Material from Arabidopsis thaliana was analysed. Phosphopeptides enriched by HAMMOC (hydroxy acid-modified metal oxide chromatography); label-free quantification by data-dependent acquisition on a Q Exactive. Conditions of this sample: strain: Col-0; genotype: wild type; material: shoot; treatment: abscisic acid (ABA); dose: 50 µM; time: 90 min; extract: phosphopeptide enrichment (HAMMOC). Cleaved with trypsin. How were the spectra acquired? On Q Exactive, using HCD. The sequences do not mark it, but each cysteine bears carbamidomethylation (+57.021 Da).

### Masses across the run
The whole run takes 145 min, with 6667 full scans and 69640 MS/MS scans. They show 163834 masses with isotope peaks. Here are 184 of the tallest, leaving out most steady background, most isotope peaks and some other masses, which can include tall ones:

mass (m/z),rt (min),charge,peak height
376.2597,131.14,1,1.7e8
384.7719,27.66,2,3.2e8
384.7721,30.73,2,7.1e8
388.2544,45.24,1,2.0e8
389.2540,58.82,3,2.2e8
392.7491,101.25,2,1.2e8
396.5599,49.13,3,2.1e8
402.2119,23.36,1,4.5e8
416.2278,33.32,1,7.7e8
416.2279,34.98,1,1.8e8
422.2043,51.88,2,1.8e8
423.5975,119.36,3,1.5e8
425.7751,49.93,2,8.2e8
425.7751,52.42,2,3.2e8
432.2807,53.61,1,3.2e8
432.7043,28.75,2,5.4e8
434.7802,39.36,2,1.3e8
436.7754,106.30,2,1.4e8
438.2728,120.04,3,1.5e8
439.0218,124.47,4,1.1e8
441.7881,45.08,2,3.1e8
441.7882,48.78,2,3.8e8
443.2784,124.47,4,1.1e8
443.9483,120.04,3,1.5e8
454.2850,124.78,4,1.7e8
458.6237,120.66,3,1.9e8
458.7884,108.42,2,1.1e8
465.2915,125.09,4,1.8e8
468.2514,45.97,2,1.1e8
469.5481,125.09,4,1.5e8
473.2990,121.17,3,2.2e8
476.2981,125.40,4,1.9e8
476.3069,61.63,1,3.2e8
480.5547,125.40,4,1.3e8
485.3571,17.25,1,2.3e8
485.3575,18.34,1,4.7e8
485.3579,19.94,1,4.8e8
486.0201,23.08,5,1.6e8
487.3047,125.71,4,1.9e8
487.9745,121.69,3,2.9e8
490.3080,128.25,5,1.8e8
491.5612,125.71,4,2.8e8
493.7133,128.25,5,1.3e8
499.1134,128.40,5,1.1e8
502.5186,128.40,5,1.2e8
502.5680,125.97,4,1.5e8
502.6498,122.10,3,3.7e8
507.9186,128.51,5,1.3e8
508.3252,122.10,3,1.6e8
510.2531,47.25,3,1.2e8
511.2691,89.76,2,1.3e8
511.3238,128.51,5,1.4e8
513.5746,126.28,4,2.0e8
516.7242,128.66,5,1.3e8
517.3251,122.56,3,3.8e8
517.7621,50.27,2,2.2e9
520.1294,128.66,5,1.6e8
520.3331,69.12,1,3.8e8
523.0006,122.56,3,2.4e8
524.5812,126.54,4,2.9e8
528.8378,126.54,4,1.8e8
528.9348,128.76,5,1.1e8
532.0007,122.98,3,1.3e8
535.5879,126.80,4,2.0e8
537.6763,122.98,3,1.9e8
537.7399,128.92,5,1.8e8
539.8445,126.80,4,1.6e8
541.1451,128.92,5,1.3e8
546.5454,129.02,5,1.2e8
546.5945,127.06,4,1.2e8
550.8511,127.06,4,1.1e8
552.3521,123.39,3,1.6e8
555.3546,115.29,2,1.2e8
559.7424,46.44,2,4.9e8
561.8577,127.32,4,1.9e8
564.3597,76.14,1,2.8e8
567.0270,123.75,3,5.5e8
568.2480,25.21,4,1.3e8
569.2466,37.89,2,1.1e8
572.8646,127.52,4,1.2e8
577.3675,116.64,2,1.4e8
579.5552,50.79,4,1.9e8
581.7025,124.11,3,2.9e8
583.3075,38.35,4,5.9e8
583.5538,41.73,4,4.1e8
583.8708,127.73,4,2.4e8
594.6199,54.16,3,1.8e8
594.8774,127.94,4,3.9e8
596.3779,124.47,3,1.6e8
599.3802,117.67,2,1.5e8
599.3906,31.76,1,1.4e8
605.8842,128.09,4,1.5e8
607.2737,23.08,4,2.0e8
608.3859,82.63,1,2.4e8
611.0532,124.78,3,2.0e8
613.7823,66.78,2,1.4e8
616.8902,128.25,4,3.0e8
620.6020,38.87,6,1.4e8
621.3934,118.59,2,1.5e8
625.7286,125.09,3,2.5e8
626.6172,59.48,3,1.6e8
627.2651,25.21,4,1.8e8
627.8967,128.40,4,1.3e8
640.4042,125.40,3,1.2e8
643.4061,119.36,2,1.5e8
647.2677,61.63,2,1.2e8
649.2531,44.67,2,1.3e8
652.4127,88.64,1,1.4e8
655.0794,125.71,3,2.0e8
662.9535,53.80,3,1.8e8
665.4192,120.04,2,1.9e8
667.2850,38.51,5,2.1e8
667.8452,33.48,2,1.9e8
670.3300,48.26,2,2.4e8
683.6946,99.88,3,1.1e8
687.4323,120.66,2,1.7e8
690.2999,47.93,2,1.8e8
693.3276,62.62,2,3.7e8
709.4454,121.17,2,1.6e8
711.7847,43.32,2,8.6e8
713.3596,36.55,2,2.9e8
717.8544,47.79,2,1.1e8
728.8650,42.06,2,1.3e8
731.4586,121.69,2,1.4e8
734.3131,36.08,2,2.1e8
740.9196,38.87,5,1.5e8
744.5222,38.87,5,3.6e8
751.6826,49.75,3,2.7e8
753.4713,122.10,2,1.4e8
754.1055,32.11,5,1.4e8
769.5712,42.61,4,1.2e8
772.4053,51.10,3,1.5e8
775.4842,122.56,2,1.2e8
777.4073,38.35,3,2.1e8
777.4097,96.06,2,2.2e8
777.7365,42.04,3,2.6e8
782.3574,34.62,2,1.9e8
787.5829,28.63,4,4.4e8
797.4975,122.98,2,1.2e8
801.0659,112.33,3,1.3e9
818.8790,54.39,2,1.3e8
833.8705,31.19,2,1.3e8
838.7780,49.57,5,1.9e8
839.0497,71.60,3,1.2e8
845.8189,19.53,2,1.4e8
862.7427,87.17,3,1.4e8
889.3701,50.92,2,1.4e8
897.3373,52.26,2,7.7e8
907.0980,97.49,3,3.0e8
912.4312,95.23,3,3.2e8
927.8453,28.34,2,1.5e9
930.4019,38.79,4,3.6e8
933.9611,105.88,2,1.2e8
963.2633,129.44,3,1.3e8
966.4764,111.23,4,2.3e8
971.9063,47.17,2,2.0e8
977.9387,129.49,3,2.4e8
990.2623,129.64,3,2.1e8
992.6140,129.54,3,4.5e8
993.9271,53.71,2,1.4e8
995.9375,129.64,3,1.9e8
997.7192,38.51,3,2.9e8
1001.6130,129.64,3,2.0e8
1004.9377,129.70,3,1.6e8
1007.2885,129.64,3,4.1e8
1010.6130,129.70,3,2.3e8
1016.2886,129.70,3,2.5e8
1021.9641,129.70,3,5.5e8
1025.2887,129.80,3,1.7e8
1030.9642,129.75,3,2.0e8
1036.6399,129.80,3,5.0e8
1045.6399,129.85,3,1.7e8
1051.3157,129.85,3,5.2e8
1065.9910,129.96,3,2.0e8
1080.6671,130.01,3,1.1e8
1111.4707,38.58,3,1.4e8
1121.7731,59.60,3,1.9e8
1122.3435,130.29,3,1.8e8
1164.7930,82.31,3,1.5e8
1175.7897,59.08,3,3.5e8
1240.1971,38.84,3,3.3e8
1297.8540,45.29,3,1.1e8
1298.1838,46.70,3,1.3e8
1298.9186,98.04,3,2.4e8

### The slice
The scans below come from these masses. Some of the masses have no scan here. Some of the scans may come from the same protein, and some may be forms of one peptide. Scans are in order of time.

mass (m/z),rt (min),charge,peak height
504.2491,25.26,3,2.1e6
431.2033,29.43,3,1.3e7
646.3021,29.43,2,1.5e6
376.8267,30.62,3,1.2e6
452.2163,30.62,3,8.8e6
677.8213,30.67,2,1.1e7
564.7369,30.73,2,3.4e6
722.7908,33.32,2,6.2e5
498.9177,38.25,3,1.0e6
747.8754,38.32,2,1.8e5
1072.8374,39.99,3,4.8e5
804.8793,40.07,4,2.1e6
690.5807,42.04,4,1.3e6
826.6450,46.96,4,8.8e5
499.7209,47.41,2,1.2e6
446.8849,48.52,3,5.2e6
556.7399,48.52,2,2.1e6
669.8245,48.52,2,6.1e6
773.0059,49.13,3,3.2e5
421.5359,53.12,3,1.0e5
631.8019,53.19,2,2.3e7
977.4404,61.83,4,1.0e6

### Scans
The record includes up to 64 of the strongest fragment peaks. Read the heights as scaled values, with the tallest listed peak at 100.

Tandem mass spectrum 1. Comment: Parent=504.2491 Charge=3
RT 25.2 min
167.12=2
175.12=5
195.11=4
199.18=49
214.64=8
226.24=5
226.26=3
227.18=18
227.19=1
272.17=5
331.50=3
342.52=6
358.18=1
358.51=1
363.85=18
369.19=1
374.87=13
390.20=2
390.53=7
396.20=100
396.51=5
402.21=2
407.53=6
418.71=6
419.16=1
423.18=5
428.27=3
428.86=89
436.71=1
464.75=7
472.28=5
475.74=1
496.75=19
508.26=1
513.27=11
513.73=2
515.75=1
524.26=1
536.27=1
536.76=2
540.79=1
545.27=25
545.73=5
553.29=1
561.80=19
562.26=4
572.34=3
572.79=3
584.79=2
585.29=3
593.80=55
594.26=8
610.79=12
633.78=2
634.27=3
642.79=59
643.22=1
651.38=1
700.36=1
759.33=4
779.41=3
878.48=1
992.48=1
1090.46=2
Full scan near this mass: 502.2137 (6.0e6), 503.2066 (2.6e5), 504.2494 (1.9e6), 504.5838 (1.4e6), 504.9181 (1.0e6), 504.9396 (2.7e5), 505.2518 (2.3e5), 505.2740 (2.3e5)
Proposed sequence: LLPPPM(ox)NHS(ph)PRR (high)
From: RNA-binding protein-like protein (At4g28990, F4JM55)
Fragment matches:
- 167.12: int. PP-CO
- 175.12: y1
- 195.11: int. PP
- 199.18: a2
- 214.64: y3++
- 227.18: b2
- 396.51: y9+++
- 428.27: y3
- 428.86: y10+++
- 496.75: y8-H3PO4++
- 513.73: y8-CH4SO++
- 545.27: y9-H3PO4++
- 545.73: y8++
- 562.26: y9-CH4SO++
- 593.80: y10-H3PO4++
- 594.26: y9++
- 610.79: y10-CH4SO++
- 633.78: y10-H2O++
- 634.27: y10-NH3++
- 642.79: y10++
- 779.41: b7
- 992.48: y8-H3PO4
- 1090.46: y8

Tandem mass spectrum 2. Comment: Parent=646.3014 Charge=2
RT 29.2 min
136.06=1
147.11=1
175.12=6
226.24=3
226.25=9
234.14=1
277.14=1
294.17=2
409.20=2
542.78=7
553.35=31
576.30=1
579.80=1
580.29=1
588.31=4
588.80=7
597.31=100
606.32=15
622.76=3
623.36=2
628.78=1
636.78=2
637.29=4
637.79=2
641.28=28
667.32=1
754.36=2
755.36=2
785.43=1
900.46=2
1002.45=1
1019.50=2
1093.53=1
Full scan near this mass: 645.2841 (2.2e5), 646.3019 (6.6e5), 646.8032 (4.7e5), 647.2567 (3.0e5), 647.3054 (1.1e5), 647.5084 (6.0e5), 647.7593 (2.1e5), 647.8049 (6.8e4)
Proposed sequence: HRDYS(ph)PPLAR (fairly high)
From: RNA-binding protein-like protein (At4g28990, F4JM55)
Fragment matches:
- 175.12: y1
- 277.14: b2-NH3
- 294.17: b2
- 409.20: b3
- 553.35: y5
- 597.31: parent-H3PO4++
- 637.29: parent-H2O++
- 637.79: parent-NH3++
- 641.28: b5-H3PO4
- 785.43: y7-H3PO4
- 900.46: y8-H3PO4
- 1019.50: b9-H3PO4

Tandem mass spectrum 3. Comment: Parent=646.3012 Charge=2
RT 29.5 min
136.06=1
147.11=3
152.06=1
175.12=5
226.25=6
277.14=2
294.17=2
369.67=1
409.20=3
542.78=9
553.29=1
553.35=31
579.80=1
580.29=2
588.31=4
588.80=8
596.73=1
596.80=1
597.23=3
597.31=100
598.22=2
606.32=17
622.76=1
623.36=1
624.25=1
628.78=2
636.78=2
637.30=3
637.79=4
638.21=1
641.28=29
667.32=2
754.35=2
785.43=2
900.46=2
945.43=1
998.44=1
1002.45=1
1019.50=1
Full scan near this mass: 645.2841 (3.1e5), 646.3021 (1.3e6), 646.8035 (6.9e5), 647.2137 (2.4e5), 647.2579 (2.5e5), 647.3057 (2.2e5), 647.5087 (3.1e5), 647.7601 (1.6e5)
Same precursor as scan 2 and at about the same time. Shared peaks include that scan's b2, b3, y1 and y5.
Proposed sequence: HRDYS(ph)PPLAR (high)
From: RNA-binding protein-like protein (At4g28990, F4JM55)
Fragment matches:
- 175.12: y1
- 277.14: b2-NH3
- 294.17: b2
- 369.67: b6-H3PO4++
- 409.20: b3
- 553.35: y5
- 597.31: parent-H3PO4++
- 637.30: parent-H2O++
- 637.79: parent-NH3++
- 641.28: b5-H3PO4
- 785.43: y7-H3PO4
- 900.46: y8-H3PO4
- 998.44: y8
- 1019.50: b9-H3PO4

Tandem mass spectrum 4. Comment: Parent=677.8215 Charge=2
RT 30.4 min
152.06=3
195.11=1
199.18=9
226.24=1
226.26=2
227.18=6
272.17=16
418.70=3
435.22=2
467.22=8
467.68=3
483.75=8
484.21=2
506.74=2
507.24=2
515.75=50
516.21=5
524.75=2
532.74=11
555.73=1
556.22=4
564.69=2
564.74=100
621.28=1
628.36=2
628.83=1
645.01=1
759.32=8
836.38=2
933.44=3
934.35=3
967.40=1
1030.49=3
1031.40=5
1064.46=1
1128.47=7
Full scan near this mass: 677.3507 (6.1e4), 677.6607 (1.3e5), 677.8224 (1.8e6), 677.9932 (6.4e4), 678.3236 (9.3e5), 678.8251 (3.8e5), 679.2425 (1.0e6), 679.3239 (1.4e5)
Relative to scan 1, the neutral mass is about 156.10 Da lighter. Recurring here: scan 1's b2. Shifted by that mass, divided by the ion's charge: that scan's y3 to 272.17 (y2 here), y8 to 934.35 (y7 here), y8++ to 467.68 (y7++ here), y9++ to 516.21 (y8++ here), y10++ to 564.74 (y9++ here).
Proposed sequence: LLPPPM(ox)NHS(ph)PR (high)
From: RNA-binding protein-like protein (At4g28990, F4JM55)
Fragment matches:
- 195.11: int. PP
- 199.18: a2
- 227.18: b2
- 272.17: y2
- 418.70: y7-H3PO4++
- 467.22: y8-H3PO4++
- 467.68: y7++
- 484.21: y8-CH4SO++
- 515.75: y9-H3PO4++
- 516.21: y8++
- 532.74: y9-CH4SO++
- 555.73: y9-H2O++
- 556.22: y9-NH3++
- 564.74: y9++
- 621.28: y10++
- 628.83: parent-H3PO4++
- 836.38: y7-H3PO4
- 933.44: y8-H3PO4
- 934.35: y7
- 1030.49: y9-H3PO4
- 1064.46: y9-CH4SO
- 1128.47: y9

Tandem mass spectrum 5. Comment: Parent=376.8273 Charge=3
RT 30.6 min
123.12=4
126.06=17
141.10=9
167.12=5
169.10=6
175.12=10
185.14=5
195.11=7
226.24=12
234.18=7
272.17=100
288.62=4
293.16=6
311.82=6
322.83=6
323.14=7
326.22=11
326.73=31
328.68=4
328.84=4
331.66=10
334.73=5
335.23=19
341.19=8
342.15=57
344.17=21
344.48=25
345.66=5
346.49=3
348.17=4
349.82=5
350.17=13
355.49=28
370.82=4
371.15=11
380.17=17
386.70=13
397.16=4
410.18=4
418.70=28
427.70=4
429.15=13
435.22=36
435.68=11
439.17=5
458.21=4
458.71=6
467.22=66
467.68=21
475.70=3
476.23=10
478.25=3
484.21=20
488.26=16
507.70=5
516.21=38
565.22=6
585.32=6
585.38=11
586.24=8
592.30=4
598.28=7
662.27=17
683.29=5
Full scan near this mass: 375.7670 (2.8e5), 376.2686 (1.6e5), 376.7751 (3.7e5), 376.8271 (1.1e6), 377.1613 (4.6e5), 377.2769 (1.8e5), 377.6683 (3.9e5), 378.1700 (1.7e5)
Against scan 4, this peptide measures about 226.17 Da lighter. The peaks in common include scan 4's y2, y7++ and y8++.
Proposed sequence: PPPM(ox)NHS(ph)PR (high)
From: RNA-binding protein-like protein (At4g28990, F4JM55)
Fragment matches:
- 167.12: a2
- 175.12: y1
- 195.11: b2
- 272.17: y2
- 288.62: y4++
- 341.19: y3-H3PO4
- 342.15: int. PPM(ox)
- 344.17: parent-H3PO4+++
- 344.48: y8+++
- 345.66: b6++
- 355.49: parent-CH4SO+++
- 370.82: parent-H2O+++
- 371.15: parent-NH3+++
- 380.17: b7-H3PO4++
- 418.70: y7-H3PO4++
- 429.15: b7++
- 435.68: y7-CH4SO++
- 439.17: y3
- 467.22: y8-H3PO4++
- 467.68: y7++
- 478.25: y4-H3PO4
- 484.21: y8-CH4SO++
- 507.70: y8-NH3++
- 516.21: y8++
- 592.30: y5-H3PO4

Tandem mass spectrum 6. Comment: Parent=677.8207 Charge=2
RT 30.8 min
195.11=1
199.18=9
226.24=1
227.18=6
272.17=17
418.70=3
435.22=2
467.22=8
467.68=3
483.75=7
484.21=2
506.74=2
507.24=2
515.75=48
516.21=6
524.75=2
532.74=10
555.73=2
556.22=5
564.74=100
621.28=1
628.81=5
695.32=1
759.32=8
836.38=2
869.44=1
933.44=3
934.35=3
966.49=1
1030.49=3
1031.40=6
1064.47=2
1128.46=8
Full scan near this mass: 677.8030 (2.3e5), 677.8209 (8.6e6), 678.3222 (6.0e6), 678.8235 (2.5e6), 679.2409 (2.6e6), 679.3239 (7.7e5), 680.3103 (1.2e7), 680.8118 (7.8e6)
Same precursor as scan 4 and at about the same time. The peaks in common include scan 4's b2, y2, y7, y7++, y8++, y9, y9++ and y10++.
Proposed sequence: LLPPPM(ox)NHS(ph)PR (high)
From: RNA-binding protein-like protein (At4g28990, F4JM55)
Fragment matches:
- 195.11: int. PP
- 199.18: a2
- 227.18: b2
- 272.17: y2
- 418.70: y7-H3PO4++
- 467.22: y8-H3PO4++
- 467.68: y7++
- 484.21: y8-CH4SO++
- 515.75: y9-H3PO4++
- 516.21: y8++
- 532.74: y9-CH4SO++
- 555.73: y9-H2O++
- 556.22: y9-NH3++
- 564.74: y9++
- 621.28: y10++
- 836.38: y7-H3PO4
- 933.44: y8-H3PO4
- 934.35: y7
- 1030.49: y9-H3PO4
- 1031.40: y8
- 1064.47: y9-CH4SO
- 1128.46: y9

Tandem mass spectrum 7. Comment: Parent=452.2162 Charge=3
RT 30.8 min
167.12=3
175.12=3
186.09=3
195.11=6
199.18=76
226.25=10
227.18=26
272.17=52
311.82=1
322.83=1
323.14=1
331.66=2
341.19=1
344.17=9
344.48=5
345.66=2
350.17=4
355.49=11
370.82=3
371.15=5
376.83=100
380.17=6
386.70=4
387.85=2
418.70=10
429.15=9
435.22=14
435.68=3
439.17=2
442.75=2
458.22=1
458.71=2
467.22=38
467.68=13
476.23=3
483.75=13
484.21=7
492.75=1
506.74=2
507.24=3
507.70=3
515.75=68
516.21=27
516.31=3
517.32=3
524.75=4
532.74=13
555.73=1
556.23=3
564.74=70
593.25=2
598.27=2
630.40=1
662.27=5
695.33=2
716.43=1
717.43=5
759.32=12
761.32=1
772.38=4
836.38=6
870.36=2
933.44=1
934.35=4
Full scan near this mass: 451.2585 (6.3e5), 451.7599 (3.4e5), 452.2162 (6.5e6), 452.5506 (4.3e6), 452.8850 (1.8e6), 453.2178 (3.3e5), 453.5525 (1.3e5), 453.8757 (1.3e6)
Same neutral mass as scan 6, in a different charge state and at about the same time. Shared peaks include scan 6's b2, y2, y7, y7++, y8++ and y9++.
Proposed sequence: LLPPPM(ox)NHS(ph)PR (high)
From: RNA-binding protein-like protein (At4g28990, F4JM55)
Fragment matches:
- 167.12: int. PP-CO
- 175.12: y1
- 195.11: int. PP
- 199.18: a2
- 227.18: b2
- 272.17: y2
- 344.48: y8+++
- 376.83: y9+++
- 418.70: y7-H3PO4++
- 435.68: y7-CH4SO++
- 439.17: y3
- 467.22: y8-H3PO4++
- 467.68: y7++
- 484.21: y8-CH4SO++
- 507.70: y8-NH3++
- 515.75: y9-H3PO4++
- 516.21: y8++
- 532.74: y9-CH4SO++
- 555.73: y9-H2O++
- 556.23: y9-NH3++
- 564.74: y9++
- 593.25: int. PPM(ox)NH
- 836.38: y7-H3PO4
- 870.36: y7-CH4SO
- 933.44: y8-H3PO4
- 934.35: y7

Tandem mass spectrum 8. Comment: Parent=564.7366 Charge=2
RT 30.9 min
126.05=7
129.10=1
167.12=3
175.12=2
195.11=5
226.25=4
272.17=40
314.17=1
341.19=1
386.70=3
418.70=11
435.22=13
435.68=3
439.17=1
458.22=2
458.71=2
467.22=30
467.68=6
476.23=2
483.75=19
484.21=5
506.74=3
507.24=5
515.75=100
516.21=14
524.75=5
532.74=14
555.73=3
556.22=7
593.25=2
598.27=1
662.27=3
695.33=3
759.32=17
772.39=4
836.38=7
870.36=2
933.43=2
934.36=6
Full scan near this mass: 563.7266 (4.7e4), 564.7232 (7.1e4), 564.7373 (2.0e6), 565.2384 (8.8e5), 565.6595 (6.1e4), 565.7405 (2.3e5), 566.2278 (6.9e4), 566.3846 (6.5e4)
Same neutral mass as scan 5, in a different charge state and at about the same time. The peaks in common include scan 5's b2, y1, y2, y3, y7++ and y8++.
Proposed sequence: PPPM(ox)NHS(ph)PR (high)
From: RNA-binding protein-like protein (At4g28990, F4JM55)
Fragment matches:
- 167.12: a2
- 175.12: y1
- 195.11: b2
- 272.17: y2
- 341.19: y3-H3PO4
- 418.70: y7-H3PO4++
- 435.68: y7-CH4SO++
- 439.17: y3
- 467.22: y8-H3PO4++
- 467.68: y7++
- 484.21: y8-CH4SO++
- 515.75: parent-H3PO4++
- 516.21: y8++
- 532.74: parent-CH4SO++
- 555.73: parent-H2O++
- 556.22: parent-NH3++
- 593.25: int. PPM(ox)NH
- 759.32: b7-H3PO4
- 836.38: y7-H3PO4
- 870.36: y7-CH4SO
- 933.43: y8-H3PO4
- 934.36: y7

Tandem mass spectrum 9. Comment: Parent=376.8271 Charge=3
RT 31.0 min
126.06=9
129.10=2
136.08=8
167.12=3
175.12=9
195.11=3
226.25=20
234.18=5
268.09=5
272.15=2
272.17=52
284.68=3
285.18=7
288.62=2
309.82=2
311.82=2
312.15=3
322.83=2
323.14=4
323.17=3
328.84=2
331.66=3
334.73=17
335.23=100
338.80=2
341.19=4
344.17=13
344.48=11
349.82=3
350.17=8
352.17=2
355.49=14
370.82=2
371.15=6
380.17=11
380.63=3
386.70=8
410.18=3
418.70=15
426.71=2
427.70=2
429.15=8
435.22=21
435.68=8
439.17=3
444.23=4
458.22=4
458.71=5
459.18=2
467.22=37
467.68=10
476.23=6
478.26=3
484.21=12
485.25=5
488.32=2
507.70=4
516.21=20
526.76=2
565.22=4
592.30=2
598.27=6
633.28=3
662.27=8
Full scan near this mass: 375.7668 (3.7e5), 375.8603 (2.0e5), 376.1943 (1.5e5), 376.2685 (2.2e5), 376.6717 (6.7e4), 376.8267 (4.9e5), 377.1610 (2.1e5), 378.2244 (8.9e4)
Same precursor as scan 5 and at about the same time. The peaks in common include scan 5's b7++, y1, y2, y3, y4++, y7++, y8++ and y8+++.
Proposed sequence: PPPM(ox)NHS(ph)PR (high)
From: RNA-binding protein-like protein (At4g28990, F4JM55)
Fragment matches:
- 167.12: a2
- 175.12: y1
- 195.11: b2
- 272.17: y2
- 288.62: y4++
- 341.19: y3-H3PO4
- 344.17: parent-H3PO4+++
- 344.48: y8+++
- 355.49: parent-CH4SO+++
- 370.82: parent-H2O+++
- 371.15: parent-NH3+++
- 380.17: b7-H3PO4++
- 418.70: y7-H3PO4++
- 429.15: b7++
- 435.68: y7-CH4SO++
- 439.17: y3
- 467.22: y8-H3PO4++
- 467.68: y7++
- 478.26: y4-H3PO4
- 484.21: y8-CH4SO++
- 507.70: y8-NH3++
- 516.21: y8++
- 592.30: y5-H3PO4

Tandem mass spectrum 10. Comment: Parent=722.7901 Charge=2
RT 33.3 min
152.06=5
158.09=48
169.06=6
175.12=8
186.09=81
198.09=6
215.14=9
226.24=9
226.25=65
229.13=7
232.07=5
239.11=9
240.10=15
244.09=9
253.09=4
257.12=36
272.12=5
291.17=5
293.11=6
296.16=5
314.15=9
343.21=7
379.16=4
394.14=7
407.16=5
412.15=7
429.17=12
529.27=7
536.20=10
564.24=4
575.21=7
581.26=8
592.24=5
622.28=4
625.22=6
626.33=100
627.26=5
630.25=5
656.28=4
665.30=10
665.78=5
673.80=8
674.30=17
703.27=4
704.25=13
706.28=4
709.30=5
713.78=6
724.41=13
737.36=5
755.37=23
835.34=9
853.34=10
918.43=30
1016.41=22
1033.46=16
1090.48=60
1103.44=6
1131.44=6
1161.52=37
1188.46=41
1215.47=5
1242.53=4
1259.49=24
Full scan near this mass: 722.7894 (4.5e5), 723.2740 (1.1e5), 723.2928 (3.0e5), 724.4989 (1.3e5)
Proposed sequence: NAAGDYEPGEVS(ph)R (high)
From: RNA-binding protein-like protein (At4g28990, F4JM55)
Fragment matches:
- 158.09: a2
- 169.06: b2-NH3
- 175.12: y1
- 186.09: b2
- 229.13: a3
- 239.11: b3-H2O
- 240.10: b3-NH3
- 244.09: int. AGD
- 257.12: b3
- 293.11: int. YE
- 314.15: b4
- 343.21: y3-H3PO4
- 407.16: int. AGDY
- 412.15: b5-NH3
- 429.17: b5
- 529.27: y5-H3PO4
- 564.24: a6
- 575.21: b6-NH3
- 581.26: y11-H3PO4++
- 592.24: b6
- 626.33: y6-H3PO4
- 630.25: y11++
- 673.80: parent-H3PO4++
- 703.27: b7-H2O
- 704.25: b7-NH3
- 713.78: parent-H2O++
- 755.37: y7-H3PO4
- 835.34: y7-H2O
- 853.34: y7
- 918.43: y8-H3PO4
- 1016.41: y8
- 1033.46: y9-H3PO4
- 1090.48: y10-H3PO4
- 1131.44: y9
- 1161.52: y11-H3PO4
- 1188.46: y10
- 1259.49: y11

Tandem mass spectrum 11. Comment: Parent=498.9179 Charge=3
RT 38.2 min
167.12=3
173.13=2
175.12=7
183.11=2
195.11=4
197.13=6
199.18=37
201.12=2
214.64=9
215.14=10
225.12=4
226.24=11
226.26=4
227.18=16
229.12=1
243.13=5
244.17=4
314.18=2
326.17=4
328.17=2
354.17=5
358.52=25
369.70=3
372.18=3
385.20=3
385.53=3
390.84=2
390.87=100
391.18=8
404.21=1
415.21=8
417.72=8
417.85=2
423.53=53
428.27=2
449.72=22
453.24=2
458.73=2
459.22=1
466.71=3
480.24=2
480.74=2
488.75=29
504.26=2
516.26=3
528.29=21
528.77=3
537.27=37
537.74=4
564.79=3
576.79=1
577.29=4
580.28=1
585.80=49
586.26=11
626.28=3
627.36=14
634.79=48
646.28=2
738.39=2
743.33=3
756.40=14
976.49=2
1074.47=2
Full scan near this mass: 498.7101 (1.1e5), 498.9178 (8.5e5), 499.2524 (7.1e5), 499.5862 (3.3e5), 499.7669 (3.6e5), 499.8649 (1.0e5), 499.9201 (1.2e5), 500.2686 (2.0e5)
Compared with scan 1, the neutral mass is about 15.99 Da lighter. Recurring here: that scan's b2, y1, y3 and y3++. Shifted by that mass, divided by the ion's charge: scan 1's y8 to 1074.47, y8++ to 537.74, y9++ to 586.26, y9+++ to 391.18, y10++ to 634.79.
Proposed sequence: LLPPPMNHS(ph)PRR (fairly high)
From: RNA-binding protein-like protein (At4g28990, F4JM55)
Fragment matches:
- 175.12: y1
- 199.18: a2
- 214.64: y3++
- 227.18: b2
- 391.18: y9+++
- 423.53: y10+++
- 428.27: y3
- 488.75: y8-H3PO4++
- 537.27: y9-H3PO4++
- 537.74: y8++
- 585.80: y10-H3PO4++
- 586.26: y9++
- 626.28: y10-NH3++
- 634.79: y10++
- 976.49: y8-H3PO4
- 1074.47: y8

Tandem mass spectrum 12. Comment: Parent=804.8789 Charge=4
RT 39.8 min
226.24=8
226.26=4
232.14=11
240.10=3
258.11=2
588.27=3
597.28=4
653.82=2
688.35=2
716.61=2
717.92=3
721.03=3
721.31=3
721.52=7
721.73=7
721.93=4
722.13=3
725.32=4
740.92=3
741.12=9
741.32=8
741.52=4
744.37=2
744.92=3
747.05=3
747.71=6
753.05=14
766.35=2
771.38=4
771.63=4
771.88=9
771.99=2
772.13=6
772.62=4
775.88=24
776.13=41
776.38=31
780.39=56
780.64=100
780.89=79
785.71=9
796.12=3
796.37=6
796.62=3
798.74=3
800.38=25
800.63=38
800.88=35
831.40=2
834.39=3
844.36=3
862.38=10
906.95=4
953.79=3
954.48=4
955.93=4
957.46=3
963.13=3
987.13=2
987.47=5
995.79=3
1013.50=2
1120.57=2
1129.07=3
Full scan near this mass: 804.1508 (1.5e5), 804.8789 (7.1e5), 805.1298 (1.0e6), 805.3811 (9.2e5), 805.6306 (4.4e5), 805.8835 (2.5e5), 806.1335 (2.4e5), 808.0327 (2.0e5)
Proposed sequence: EQTTQHHPPHISS(ph)LVVRPSGSNDREDGR (very low) or EQTTQHHPPHIS(ph)SLVVRPSGSNDREDGR (very low) or EQTTQHHPPHISSLVVRPS(ph)GSNDREDGR (very low) or EQTTQHHPPHISSLVVRPSGS(ph)NDREDGR (very low)
Localization is not certain.
From: RNA-binding protein-like protein (At4g28990, F4JM55)
Fragment matches (top candidate):
- 232.14: y2
- 240.10: b2-H2O
- 258.11: b2
- 588.27: b5
- 597.28: b10++
- 653.82: b11++
- 725.32: b6
- 772.62: y27++++
- 780.39: parent-H3PO4++++
- 780.64: parent-H3PO4++++ M+1
- 780.89: parent-H3PO4++++ M+2
- 785.71: y21+++
- 800.38: parent-H2O++++
- 800.63: parent-NH3++++
- 800.88: parent-NH3++++ M+1
- 831.40: y22+++
- 834.39: a7
- 862.38: b7
- 906.95: y17-H3PO4++
- 955.93: y17++
- 957.46: b25+++
- 987.13: y26+++
- 987.47: y26+++ M+1
- 995.79: b26+++
- 1129.07: y21-H3PO4++

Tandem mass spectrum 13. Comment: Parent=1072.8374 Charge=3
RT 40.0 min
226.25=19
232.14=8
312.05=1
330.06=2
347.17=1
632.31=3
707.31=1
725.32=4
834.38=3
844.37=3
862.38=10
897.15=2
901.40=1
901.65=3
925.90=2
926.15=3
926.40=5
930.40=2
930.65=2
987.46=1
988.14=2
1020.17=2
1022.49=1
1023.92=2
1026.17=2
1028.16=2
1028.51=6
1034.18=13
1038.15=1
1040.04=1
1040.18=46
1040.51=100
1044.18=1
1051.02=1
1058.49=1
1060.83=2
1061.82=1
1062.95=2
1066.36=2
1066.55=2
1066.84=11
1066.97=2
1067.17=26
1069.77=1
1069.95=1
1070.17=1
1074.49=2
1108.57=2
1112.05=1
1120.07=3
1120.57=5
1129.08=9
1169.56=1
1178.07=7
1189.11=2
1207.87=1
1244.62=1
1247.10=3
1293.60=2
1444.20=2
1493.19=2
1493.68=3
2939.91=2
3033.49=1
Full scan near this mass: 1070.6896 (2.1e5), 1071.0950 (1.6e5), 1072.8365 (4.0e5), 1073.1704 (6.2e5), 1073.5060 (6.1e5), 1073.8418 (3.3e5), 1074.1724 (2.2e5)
Proposed sequence: EQTTQHHPPHISSLVVRPSGS(ph)NDREDGR (medium) or EQTTQHHPPHISSLVVRPS(ph)GSNDREDGR (very low)
Localization is not certain.
From: RNA-binding protein-like protein (At4g28990, F4JM55), if the peptide is right
Fragment matches (top candidate):
- 232.14: y2
- 347.17: y3
- 632.31: y5
- 707.31: b6-H2O
- 725.32: b6
- 834.38: a7
- 844.37: b7-H2O
- 862.38: b7
- 930.40: y8-H3PO4
- 1040.18: parent-H3PO4+++
- 1040.51: parent-H3PO4+++ M+1
- 1066.55: b19++
- 1066.84: parent-H2O+++
- 1067.17: parent-NH3+++
- 1129.08: y21-H3PO4++
- 1169.56: b21-H2O++
- 1178.07: y21++
- 1444.20: b26-H3PO4++
- 1493.19: b26++
- 1493.68: b26++ M+1

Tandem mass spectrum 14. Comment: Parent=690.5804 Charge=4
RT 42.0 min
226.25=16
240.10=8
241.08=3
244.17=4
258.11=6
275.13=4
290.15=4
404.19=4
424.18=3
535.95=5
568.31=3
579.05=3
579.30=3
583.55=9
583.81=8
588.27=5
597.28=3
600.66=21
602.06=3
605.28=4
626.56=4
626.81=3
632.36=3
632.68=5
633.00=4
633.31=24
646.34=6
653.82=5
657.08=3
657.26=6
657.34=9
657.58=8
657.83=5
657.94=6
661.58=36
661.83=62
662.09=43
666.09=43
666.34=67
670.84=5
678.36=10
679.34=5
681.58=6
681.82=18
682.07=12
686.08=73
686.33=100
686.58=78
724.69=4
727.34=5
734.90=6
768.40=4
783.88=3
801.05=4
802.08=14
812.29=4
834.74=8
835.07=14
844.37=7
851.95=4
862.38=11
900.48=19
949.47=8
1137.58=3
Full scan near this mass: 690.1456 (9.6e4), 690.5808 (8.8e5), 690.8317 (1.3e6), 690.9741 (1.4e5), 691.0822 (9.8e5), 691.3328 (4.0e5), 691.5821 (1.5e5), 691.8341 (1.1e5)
Proposed sequence: EQTTQHHPPHISSLVVRPSGS(ph)NDR (low) or EQTTQHHPPHISSLVVRPS(ph)GSNDR (very low)
Localization is not certain.
From: RNA-binding protein-like protein (At4g28990, F4JM55)
Fragment matches (top candidate):
- 240.10: b2-H2O
- 241.08: b2-NH3
- 258.11: b2
- 275.13: int. HH
- 290.15: y2
- 404.19: y3
- 597.28: b10++
- 633.31: y17+++
- 653.82: b11++
- 666.09: parent-H3PO4++++
- 666.34: parent-H3PO4++++ M+1
- 678.36: y13-H3PO4++
- 686.08: parent-H2O++++
- 686.33: parent-NH3++++
- 686.58: parent-NH3++++ M+1
- 724.69: y19+++
- 727.34: y13++
- 734.90: y14-H3PO4++
- 783.88: y14++
- 801.05: y21+++
- 812.29: y7
- 834.74: y22+++
- 835.07: y22+++ M+1
- 844.37: b7-H2O
- 851.95: y16-H3PO4++
- 862.38: b7
- 900.48: y17-H3PO4++
- 949.47: y17++

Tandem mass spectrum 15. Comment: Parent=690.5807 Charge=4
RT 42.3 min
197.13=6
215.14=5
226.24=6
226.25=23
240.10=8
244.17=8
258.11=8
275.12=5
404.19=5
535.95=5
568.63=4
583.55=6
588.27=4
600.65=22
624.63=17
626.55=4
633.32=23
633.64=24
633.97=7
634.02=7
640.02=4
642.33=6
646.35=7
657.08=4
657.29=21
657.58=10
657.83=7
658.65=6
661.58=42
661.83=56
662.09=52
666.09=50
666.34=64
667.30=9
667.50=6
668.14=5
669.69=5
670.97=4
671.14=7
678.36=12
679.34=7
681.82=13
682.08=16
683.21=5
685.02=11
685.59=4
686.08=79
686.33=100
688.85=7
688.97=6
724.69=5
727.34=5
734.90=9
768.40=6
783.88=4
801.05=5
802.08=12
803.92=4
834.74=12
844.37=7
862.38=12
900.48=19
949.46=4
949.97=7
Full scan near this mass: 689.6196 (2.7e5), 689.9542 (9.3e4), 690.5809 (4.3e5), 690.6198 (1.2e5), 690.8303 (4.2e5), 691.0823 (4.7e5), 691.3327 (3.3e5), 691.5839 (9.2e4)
Proposed sequence: EQTTQHHPPHISSLVVRPSGS(ph)NDR (very low) or EQTTQHHPPHISSLVVRPS(ph)GSNDR (very low) or EQTTQHHPPHISS(ph)LVVRPSGSNDR (very low) or EQTTQHHPPHIS(ph)SLVVRPSGSNDR (very low)
Localization is not certain.
From: RNA-binding protein-like protein (At4g28990, F4JM55)
Fragment matches (top candidate):
- 240.10: b2-H2O
- 258.11: b2
- 404.19: y3
- 588.27: b5
- 633.32: y17+++
- 666.09: parent-H3PO4++++
- 666.34: parent-H3PO4++++ M+1
- 678.36: y13-H3PO4++
- 686.08: parent-H2O++++
- 686.33: parent-NH3++++
- 724.69: y19+++
- 727.34: y13++
- 734.90: y14-H3PO4++
- 783.88: y14++
- 801.05: y21+++
- 834.74: y22+++
- 844.37: b7-H2O
- 862.38: b7
- 900.48: y17-H3PO4++
- 949.46: y17++
- 949.97: y17++ M+1

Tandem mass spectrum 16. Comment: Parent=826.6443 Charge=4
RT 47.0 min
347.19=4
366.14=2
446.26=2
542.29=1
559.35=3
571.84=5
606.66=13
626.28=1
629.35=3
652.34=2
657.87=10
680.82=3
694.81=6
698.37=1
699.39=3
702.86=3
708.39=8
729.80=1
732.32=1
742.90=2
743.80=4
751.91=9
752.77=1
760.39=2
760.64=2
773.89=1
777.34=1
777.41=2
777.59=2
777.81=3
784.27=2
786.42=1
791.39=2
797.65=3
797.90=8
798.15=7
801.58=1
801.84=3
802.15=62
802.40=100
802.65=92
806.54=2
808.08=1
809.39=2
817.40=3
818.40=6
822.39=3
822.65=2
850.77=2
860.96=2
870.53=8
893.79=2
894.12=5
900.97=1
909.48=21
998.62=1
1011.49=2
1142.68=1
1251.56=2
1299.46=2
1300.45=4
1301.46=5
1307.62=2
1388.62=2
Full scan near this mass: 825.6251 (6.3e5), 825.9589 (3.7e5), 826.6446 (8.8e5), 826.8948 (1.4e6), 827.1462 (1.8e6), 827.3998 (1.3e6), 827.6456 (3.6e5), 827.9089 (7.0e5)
Proposed sequence: (ac)-GS(ph)TEKEQTTQHHPPHISSLVVRPSGSNDR (very low) or (ac)-GSTEKEQT(ph)TQHHPPHISSLVVRPSGSNDR (very low) or (ac)-GST(ph)EKEQTTQHHPPHISSLVVRPSGSNDR (very low) or (ac)-GSTEKEQTT(ph)QHHPPHISSLVVRPSGSNDR (very low)
Localization is not certain.
From: RNA-binding protein-like protein (At4g28990, F4JM55)
Fragment matches (top candidate):
- 606.66: y17+++
- 626.28: b11-H3PO4++
- 652.34: y18+++
- 694.81: b12-H3PO4++
- 732.32: y7
- 743.80: b12++
- 802.15: parent-H3PO4++++
- 802.40: parent-H3PO4++++ M+1
- 802.65: parent-H3PO4++++ M+2
- 808.08: y22+++
- 822.39: parent-NH3++++
- 850.77: y23+++
- 860.96: y16++
- 893.79: y24+++
- 894.12: y24+++ M+1
- 900.97: y17-NH3++
- 909.48: y17++
- 1251.56: b11-H3PO4
- 1388.62: b12-H3PO4

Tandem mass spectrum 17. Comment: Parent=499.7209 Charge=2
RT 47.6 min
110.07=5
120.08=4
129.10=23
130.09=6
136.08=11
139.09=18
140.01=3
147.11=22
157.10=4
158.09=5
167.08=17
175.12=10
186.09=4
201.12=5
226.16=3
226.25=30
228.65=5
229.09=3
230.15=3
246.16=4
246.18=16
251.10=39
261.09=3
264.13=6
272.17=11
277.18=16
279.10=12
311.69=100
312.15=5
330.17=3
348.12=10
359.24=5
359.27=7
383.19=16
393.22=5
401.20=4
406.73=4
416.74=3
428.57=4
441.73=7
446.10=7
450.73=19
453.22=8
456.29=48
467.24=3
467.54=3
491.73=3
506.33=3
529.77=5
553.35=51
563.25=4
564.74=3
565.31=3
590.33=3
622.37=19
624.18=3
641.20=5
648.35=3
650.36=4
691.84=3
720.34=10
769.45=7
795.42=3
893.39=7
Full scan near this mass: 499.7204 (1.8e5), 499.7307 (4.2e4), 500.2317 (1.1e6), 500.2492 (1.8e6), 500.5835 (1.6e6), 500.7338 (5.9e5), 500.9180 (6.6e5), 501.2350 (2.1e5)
Proposed sequence: DYS(ph)PPLAR (high)
From: RNA-binding protein-like protein (At4g28990, F4JM55)
Fragment matches:
- 136.08: Y immonium
- 158.09: y1-NH3
- 175.12: y1
- 228.65: y4++
- 246.16: y2
- 251.10: a2
- 261.09: b2-H2O
- 277.18: y5++
- 279.10: b2
- 311.69: y6-H3PO4++
- 348.12: b3-H3PO4
- 359.24: y3
- 393.22: y7-H3PO4++
- 446.10: b3
- 450.73: parent-H3PO4++
- 456.29: y4
- 553.35: y5
- 622.37: y6-H3PO4
- 720.34: y6

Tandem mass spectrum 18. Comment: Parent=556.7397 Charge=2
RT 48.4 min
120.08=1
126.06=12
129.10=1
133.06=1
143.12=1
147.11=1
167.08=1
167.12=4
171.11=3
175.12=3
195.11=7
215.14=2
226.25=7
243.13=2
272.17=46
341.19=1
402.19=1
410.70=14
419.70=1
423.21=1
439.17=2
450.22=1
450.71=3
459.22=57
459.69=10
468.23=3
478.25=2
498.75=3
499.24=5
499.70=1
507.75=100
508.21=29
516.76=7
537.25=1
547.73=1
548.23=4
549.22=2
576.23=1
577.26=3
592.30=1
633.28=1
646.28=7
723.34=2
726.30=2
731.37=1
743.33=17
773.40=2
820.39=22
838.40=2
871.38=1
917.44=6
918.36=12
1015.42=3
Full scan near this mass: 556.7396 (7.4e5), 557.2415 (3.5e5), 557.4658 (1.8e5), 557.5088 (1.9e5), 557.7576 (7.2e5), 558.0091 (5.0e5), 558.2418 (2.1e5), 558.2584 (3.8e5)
Compared with scan 8, the neutral mass is about 15.99 Da lighter. The peaks in common include scan 8's b2, y1, y2 and y3. Shifted by that mass, divided by the ion's charge: that scan's y7 to 918.36, y7++ to 459.69, y8++ to 508.21.
Proposed sequence: PPPMNHS(ph)PR (high)
From: RNA-binding protein-like protein (At4g28990, F4JM55)
Fragment matches:
- 167.12: a2
- 175.12: y1
- 195.11: b2
- 272.17: y2
- 341.19: y3-H3PO4
- 410.70: y7-H3PO4++
- 423.21: b4
- 439.17: y3
- 459.22: y8-H3PO4++
- 459.69: y7++
- 478.25: y4-H3PO4
- 499.70: y8-NH3++
- 507.75: parent-H3PO4++
- 508.21: y8++
- 537.25: b5
- 547.73: parent-H2O++
- 548.23: parent-NH3++
- 576.23: y4
- 577.26: int. PPMNH
- 592.30: y5-H3PO4
- 723.34: y6-H3PO4
- 743.33: b7-H3PO4
- 820.39: y7-H3PO4
- 917.44: y8-H3PO4
- 918.36: y7
- 1015.42: y8

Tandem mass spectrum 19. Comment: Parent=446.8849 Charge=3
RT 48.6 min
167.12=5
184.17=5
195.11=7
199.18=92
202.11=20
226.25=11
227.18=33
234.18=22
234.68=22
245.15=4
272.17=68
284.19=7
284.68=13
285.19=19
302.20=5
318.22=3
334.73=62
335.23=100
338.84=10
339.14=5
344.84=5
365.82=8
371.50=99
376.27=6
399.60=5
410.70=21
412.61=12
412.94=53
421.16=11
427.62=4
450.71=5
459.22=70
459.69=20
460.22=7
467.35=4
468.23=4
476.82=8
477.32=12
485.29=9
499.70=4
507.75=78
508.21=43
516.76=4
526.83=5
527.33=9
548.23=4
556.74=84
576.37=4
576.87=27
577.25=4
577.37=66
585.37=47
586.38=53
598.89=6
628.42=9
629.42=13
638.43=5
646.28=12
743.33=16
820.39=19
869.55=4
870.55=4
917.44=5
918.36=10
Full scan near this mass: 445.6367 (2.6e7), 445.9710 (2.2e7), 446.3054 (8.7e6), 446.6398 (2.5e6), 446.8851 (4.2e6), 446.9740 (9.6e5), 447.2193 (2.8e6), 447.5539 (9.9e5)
Relative to scan 7, the neutral mass is about 15.99 Da lighter. The peaks in common include that scan's b2 and y2. Moved by the same mass, divided by the ion's charge: that scan's y7 to 918.36, y7++ to 459.69, y8++ to 508.21, y8+++ to 339.14, y9++ to 556.74.
Proposed sequence: LLPPPMNHS(ph)PR (fairly high)
From: RNA-binding protein-like protein (At4g28990, F4JM55)
Fragment matches:
- 199.18: a2
- 227.18: b2
- 272.17: y2
- 339.14: y8+++
- 371.50: y9+++
- 410.70: y7-H3PO4++
- 421.16: y3-H2O
- 459.22: y8-H3PO4++
- 459.69: y7++
- 499.70: y8-NH3++
- 507.75: y9-H3PO4++
- 508.21: y8++
- 548.23: y9-NH3++
- 556.74: y9++
- 577.25: int. PPMNH
- 820.39: y7-H3PO4
- 917.44: y8-H3PO4
- 918.36: y7

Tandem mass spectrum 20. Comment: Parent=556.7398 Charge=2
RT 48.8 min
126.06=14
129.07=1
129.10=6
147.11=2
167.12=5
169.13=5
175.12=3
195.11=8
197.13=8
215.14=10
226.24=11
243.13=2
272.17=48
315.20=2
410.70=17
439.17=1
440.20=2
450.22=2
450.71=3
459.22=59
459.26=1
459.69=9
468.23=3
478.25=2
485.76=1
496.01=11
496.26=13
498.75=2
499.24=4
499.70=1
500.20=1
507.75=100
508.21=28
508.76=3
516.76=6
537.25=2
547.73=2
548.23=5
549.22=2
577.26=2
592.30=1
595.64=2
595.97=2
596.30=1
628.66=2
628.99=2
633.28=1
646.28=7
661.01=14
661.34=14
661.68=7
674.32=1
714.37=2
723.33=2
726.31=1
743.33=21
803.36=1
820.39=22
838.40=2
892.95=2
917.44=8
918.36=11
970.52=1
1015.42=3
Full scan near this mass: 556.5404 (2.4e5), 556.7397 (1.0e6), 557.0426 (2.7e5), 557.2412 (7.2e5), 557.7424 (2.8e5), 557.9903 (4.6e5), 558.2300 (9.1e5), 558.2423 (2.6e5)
Same precursor as scan 18 and at about the same time. Recurring here: that scan's b5, y1, y2, y3, y7, y7++, y8 and y8++.
Proposed sequence: PPPMNHS(ph)PR (high)
From: RNA-binding protein-like protein (At4g28990, F4JM55)
Fragment matches:
- 167.12: a2
- 175.12: y1
- 195.11: b2
- 272.17: y2
- 410.70: y7-H3PO4++
- 439.17: y3
- 440.20: int. PPMN
- 459.22: y8-H3PO4++
- 459.69: y7++
- 478.25: y4-H3PO4
- 499.70: y8-NH3++
- 500.20: y8-NH3++ M+1
- 507.75: parent-H3PO4++
- 508.21: y8++
- 537.25: b5
- 547.73: parent-H2O++
- 548.23: parent-NH3++
- 577.26: int. PPMNH
- 592.30: y5-H3PO4
- 723.33: y6-H3PO4
- 743.33: b7-H3PO4
- 820.39: y7-H3PO4
- 917.44: y8-H3PO4
- 918.36: y7
- 1015.42: y8

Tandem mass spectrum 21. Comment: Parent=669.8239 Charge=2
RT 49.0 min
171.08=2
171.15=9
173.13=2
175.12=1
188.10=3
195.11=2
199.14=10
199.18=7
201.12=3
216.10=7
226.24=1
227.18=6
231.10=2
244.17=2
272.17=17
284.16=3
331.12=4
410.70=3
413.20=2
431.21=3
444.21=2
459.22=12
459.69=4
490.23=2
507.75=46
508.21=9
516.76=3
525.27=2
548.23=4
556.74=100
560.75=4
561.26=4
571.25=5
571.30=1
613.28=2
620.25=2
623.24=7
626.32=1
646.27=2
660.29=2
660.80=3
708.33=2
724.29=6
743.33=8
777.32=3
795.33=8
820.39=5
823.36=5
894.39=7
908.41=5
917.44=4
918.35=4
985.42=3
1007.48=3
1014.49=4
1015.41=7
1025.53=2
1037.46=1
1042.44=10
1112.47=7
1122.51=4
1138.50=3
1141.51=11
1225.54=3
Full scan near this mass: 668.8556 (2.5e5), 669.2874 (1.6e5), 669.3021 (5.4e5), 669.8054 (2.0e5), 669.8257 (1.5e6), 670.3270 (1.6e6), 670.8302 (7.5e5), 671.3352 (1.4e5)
The same neutral mass as scan 19, in a different charge state and at about the same time. Shared peaks include scan 19's b2, y2, y7++, y8++ and y9++.
Proposed sequence: LLPPPMNHS(ph)PR (high)
From: RNA-binding protein-like protein (At4g28990, F4JM55)
Fragment matches:
- 175.12: y1
- 195.11: int. PP
- 199.18: a2
- 227.18: b2
- 272.17: y2
- 410.70: y7-H3PO4++
- 459.22: y8-H3PO4++
- 459.69: y7++
- 507.75: y9-H3PO4++
- 508.21: y8++
- 548.23: y9-NH3++
- 556.74: y9++
- 613.28: y10++
- 820.39: y7-H3PO4
- 917.44: y8-H3PO4
- 1014.49: y9-H3PO4
- 1015.41: y8
- 1112.47: y9
Likely interfering peptide: NTDLADFADNNK (2+, m/z 669.30): b2 216.10, b3 331.12, b4 444.21, y4 490.23, y6 708.33, y7 823.36, y8 894.39, y9 1007.48, y10 1122.51

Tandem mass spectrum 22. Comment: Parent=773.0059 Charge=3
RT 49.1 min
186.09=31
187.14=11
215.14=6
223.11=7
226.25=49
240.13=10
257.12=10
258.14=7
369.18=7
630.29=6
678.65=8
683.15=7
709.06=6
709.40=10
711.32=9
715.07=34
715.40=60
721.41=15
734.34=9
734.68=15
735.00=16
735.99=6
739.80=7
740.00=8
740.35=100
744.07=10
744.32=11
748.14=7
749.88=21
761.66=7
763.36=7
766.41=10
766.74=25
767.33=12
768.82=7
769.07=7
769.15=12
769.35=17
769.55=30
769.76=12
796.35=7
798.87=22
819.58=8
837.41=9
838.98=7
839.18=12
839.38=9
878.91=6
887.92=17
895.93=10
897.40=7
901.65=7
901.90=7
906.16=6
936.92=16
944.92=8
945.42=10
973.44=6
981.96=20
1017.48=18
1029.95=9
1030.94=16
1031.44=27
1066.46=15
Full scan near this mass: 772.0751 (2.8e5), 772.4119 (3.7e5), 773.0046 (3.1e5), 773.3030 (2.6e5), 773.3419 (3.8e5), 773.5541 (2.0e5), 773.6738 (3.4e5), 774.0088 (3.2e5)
Proposed sequence: NAAGDYEPGEVSRDRPS(ph)FNR (low) or NAAGDYEPGEVS(ph)RDRPSFNR (very low)
Localization is not certain.
From: RNA-binding protein-like protein (At4g28990, F4JM55), if the peptide is right
Fragment matches (top candidate):
- 186.09: b2
- 257.12: b3
- 711.32: y18+++
- 740.35: parent-H3PO4+++
- 749.88: y13-H3PO4++
- 767.33: parent-NH3+++
- 798.87: y13++
- 895.93: y15-H3PO4++
- 944.92: y15++
- 945.42: y15++ M+1
- 981.96: y17-H3PO4++
- 1017.48: y18-H3PO4++
- 1030.94: y17++
- 1031.44: y17++ M+1
- 1066.46: y18++

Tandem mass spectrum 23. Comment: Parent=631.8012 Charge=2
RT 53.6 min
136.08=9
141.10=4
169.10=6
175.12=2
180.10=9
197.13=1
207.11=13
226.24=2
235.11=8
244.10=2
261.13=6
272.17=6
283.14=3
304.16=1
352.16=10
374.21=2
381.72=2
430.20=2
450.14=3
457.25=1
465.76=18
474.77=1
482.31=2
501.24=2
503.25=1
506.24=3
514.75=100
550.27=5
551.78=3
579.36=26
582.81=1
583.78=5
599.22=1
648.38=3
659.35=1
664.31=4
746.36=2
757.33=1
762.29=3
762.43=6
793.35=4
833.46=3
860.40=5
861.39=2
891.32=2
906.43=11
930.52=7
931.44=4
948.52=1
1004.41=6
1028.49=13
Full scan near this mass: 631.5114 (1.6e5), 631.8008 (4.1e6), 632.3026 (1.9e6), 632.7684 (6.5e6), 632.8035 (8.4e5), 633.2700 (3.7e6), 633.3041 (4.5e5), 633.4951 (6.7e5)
Proposed sequence: YAPANS(ph)PPLPR (high)
From: RNA-binding protein-like protein (At4g28990, F4JM55)
Fragment matches:
- 136.08: Y immonium
- 141.10: int. AP-CO
- 169.10: int. AP
- 175.12: y1
- 207.11: a2
- 235.11: b2
- 272.17: y2
- 283.14: int. PAN
- 304.16: a3
- 381.72: y7-H3PO4++
- 450.14: int. PANS(ph)
- 465.76: y9-H3PO4++
- 482.31: y4
- 506.24: y9-NH3++
- 514.75: y9++
- 550.27: y10++
- 579.36: y5
- 582.81: parent-H3PO4++
- 648.38: y6-H3PO4
- 746.36: y6
- 762.43: y7-H3PO4
- 833.46: y8-H3PO4
- 860.40: y7
- 930.52: y9-H3PO4
- 931.44: y8
- 1028.49: y9

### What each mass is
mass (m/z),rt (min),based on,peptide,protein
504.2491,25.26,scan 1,LLPPPM(ox)NHS(ph)PRR,RNA-binding protein-like protein (F4JM55)
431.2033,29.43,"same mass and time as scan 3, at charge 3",HRDYS(ph)PPLAR,RNA-binding protein-like protein (F4JM55)
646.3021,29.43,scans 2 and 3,HRDYS(ph)PPLAR,RNA-binding protein-like protein (F4JM55)
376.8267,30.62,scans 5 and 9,PPPM(ox)NHS(ph)PR,RNA-binding protein-like protein (F4JM55)
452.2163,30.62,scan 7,LLPPPM(ox)NHS(ph)PR,RNA-binding protein-like protein (F4JM55)
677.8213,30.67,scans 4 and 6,LLPPPM(ox)NHS(ph)PR,RNA-binding protein-like protein (F4JM55)
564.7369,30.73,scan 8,PPPM(ox)NHS(ph)PR,RNA-binding protein-like protein (F4JM55)
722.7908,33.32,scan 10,NAAGDYEPGEVS(ph)R,RNA-binding protein-like protein (F4JM55)
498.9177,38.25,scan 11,LLPPPMNHS(ph)PRR,RNA-binding protein-like protein (F4JM55)
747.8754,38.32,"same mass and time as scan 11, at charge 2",LLPPPMNHS(ph)PRR,RNA-binding protein-like protein (F4JM55)
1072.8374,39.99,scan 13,EQTTQHHPPHISSLVVRPSGS(ph)NDREDGR (uncertain),"RNA-binding protein-like protein (F4JM55), if the peptide is right"
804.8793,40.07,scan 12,EQTTQHHPPHISS(ph)LVVRPSGSNDREDGR (site uncertain),RNA-binding protein-like protein (F4JM55)
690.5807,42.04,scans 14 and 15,EQTTQHHPPHISSLVVRPSGS(ph)NDR (site uncertain),RNA-binding protein-like protein (F4JM55)
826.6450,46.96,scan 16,(ac)-GS(ph)TEKEQTTQHHPPHISSLVVRPSGSNDR (site uncertain),RNA-binding protein-like protein (F4JM55)
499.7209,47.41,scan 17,DYS(ph)PPLAR,RNA-binding protein-like protein (F4JM55)
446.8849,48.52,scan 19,LLPPPMNHS(ph)PR,RNA-binding protein-like protein (F4JM55)
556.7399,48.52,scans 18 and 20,PPPMNHS(ph)PR,RNA-binding protein-like protein (F4JM55)
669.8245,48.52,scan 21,LLPPPMNHS(ph)PR,RNA-binding protein-like protein (F4JM55)
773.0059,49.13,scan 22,NAAGDYEPGEVSRDRPS(ph)FNR (only a guess),"RNA-binding protein-like protein (F4JM55), if the peptide is right"
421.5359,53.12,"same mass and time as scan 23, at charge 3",YAPANS(ph)PPLPR,RNA-binding protein-like protein (F4JM55)
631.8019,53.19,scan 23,YAPANS(ph)PPLPR,RNA-binding protein-like protein (F4JM55)
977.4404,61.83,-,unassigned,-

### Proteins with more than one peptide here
- Scans 1, 2, 3, 4, 5, 6, 7, 8, 9, 10, 11, 12, 14, 15, 16, 17, 18, 19, 20, 21 and 23: 10 peptides of RNA-binding protein-like protein (At4g28990, F4JM55). These scans cover residues 2-47, 158-167 and 232-254 of its 395 residues. Scans 13 and 22 may belong here too.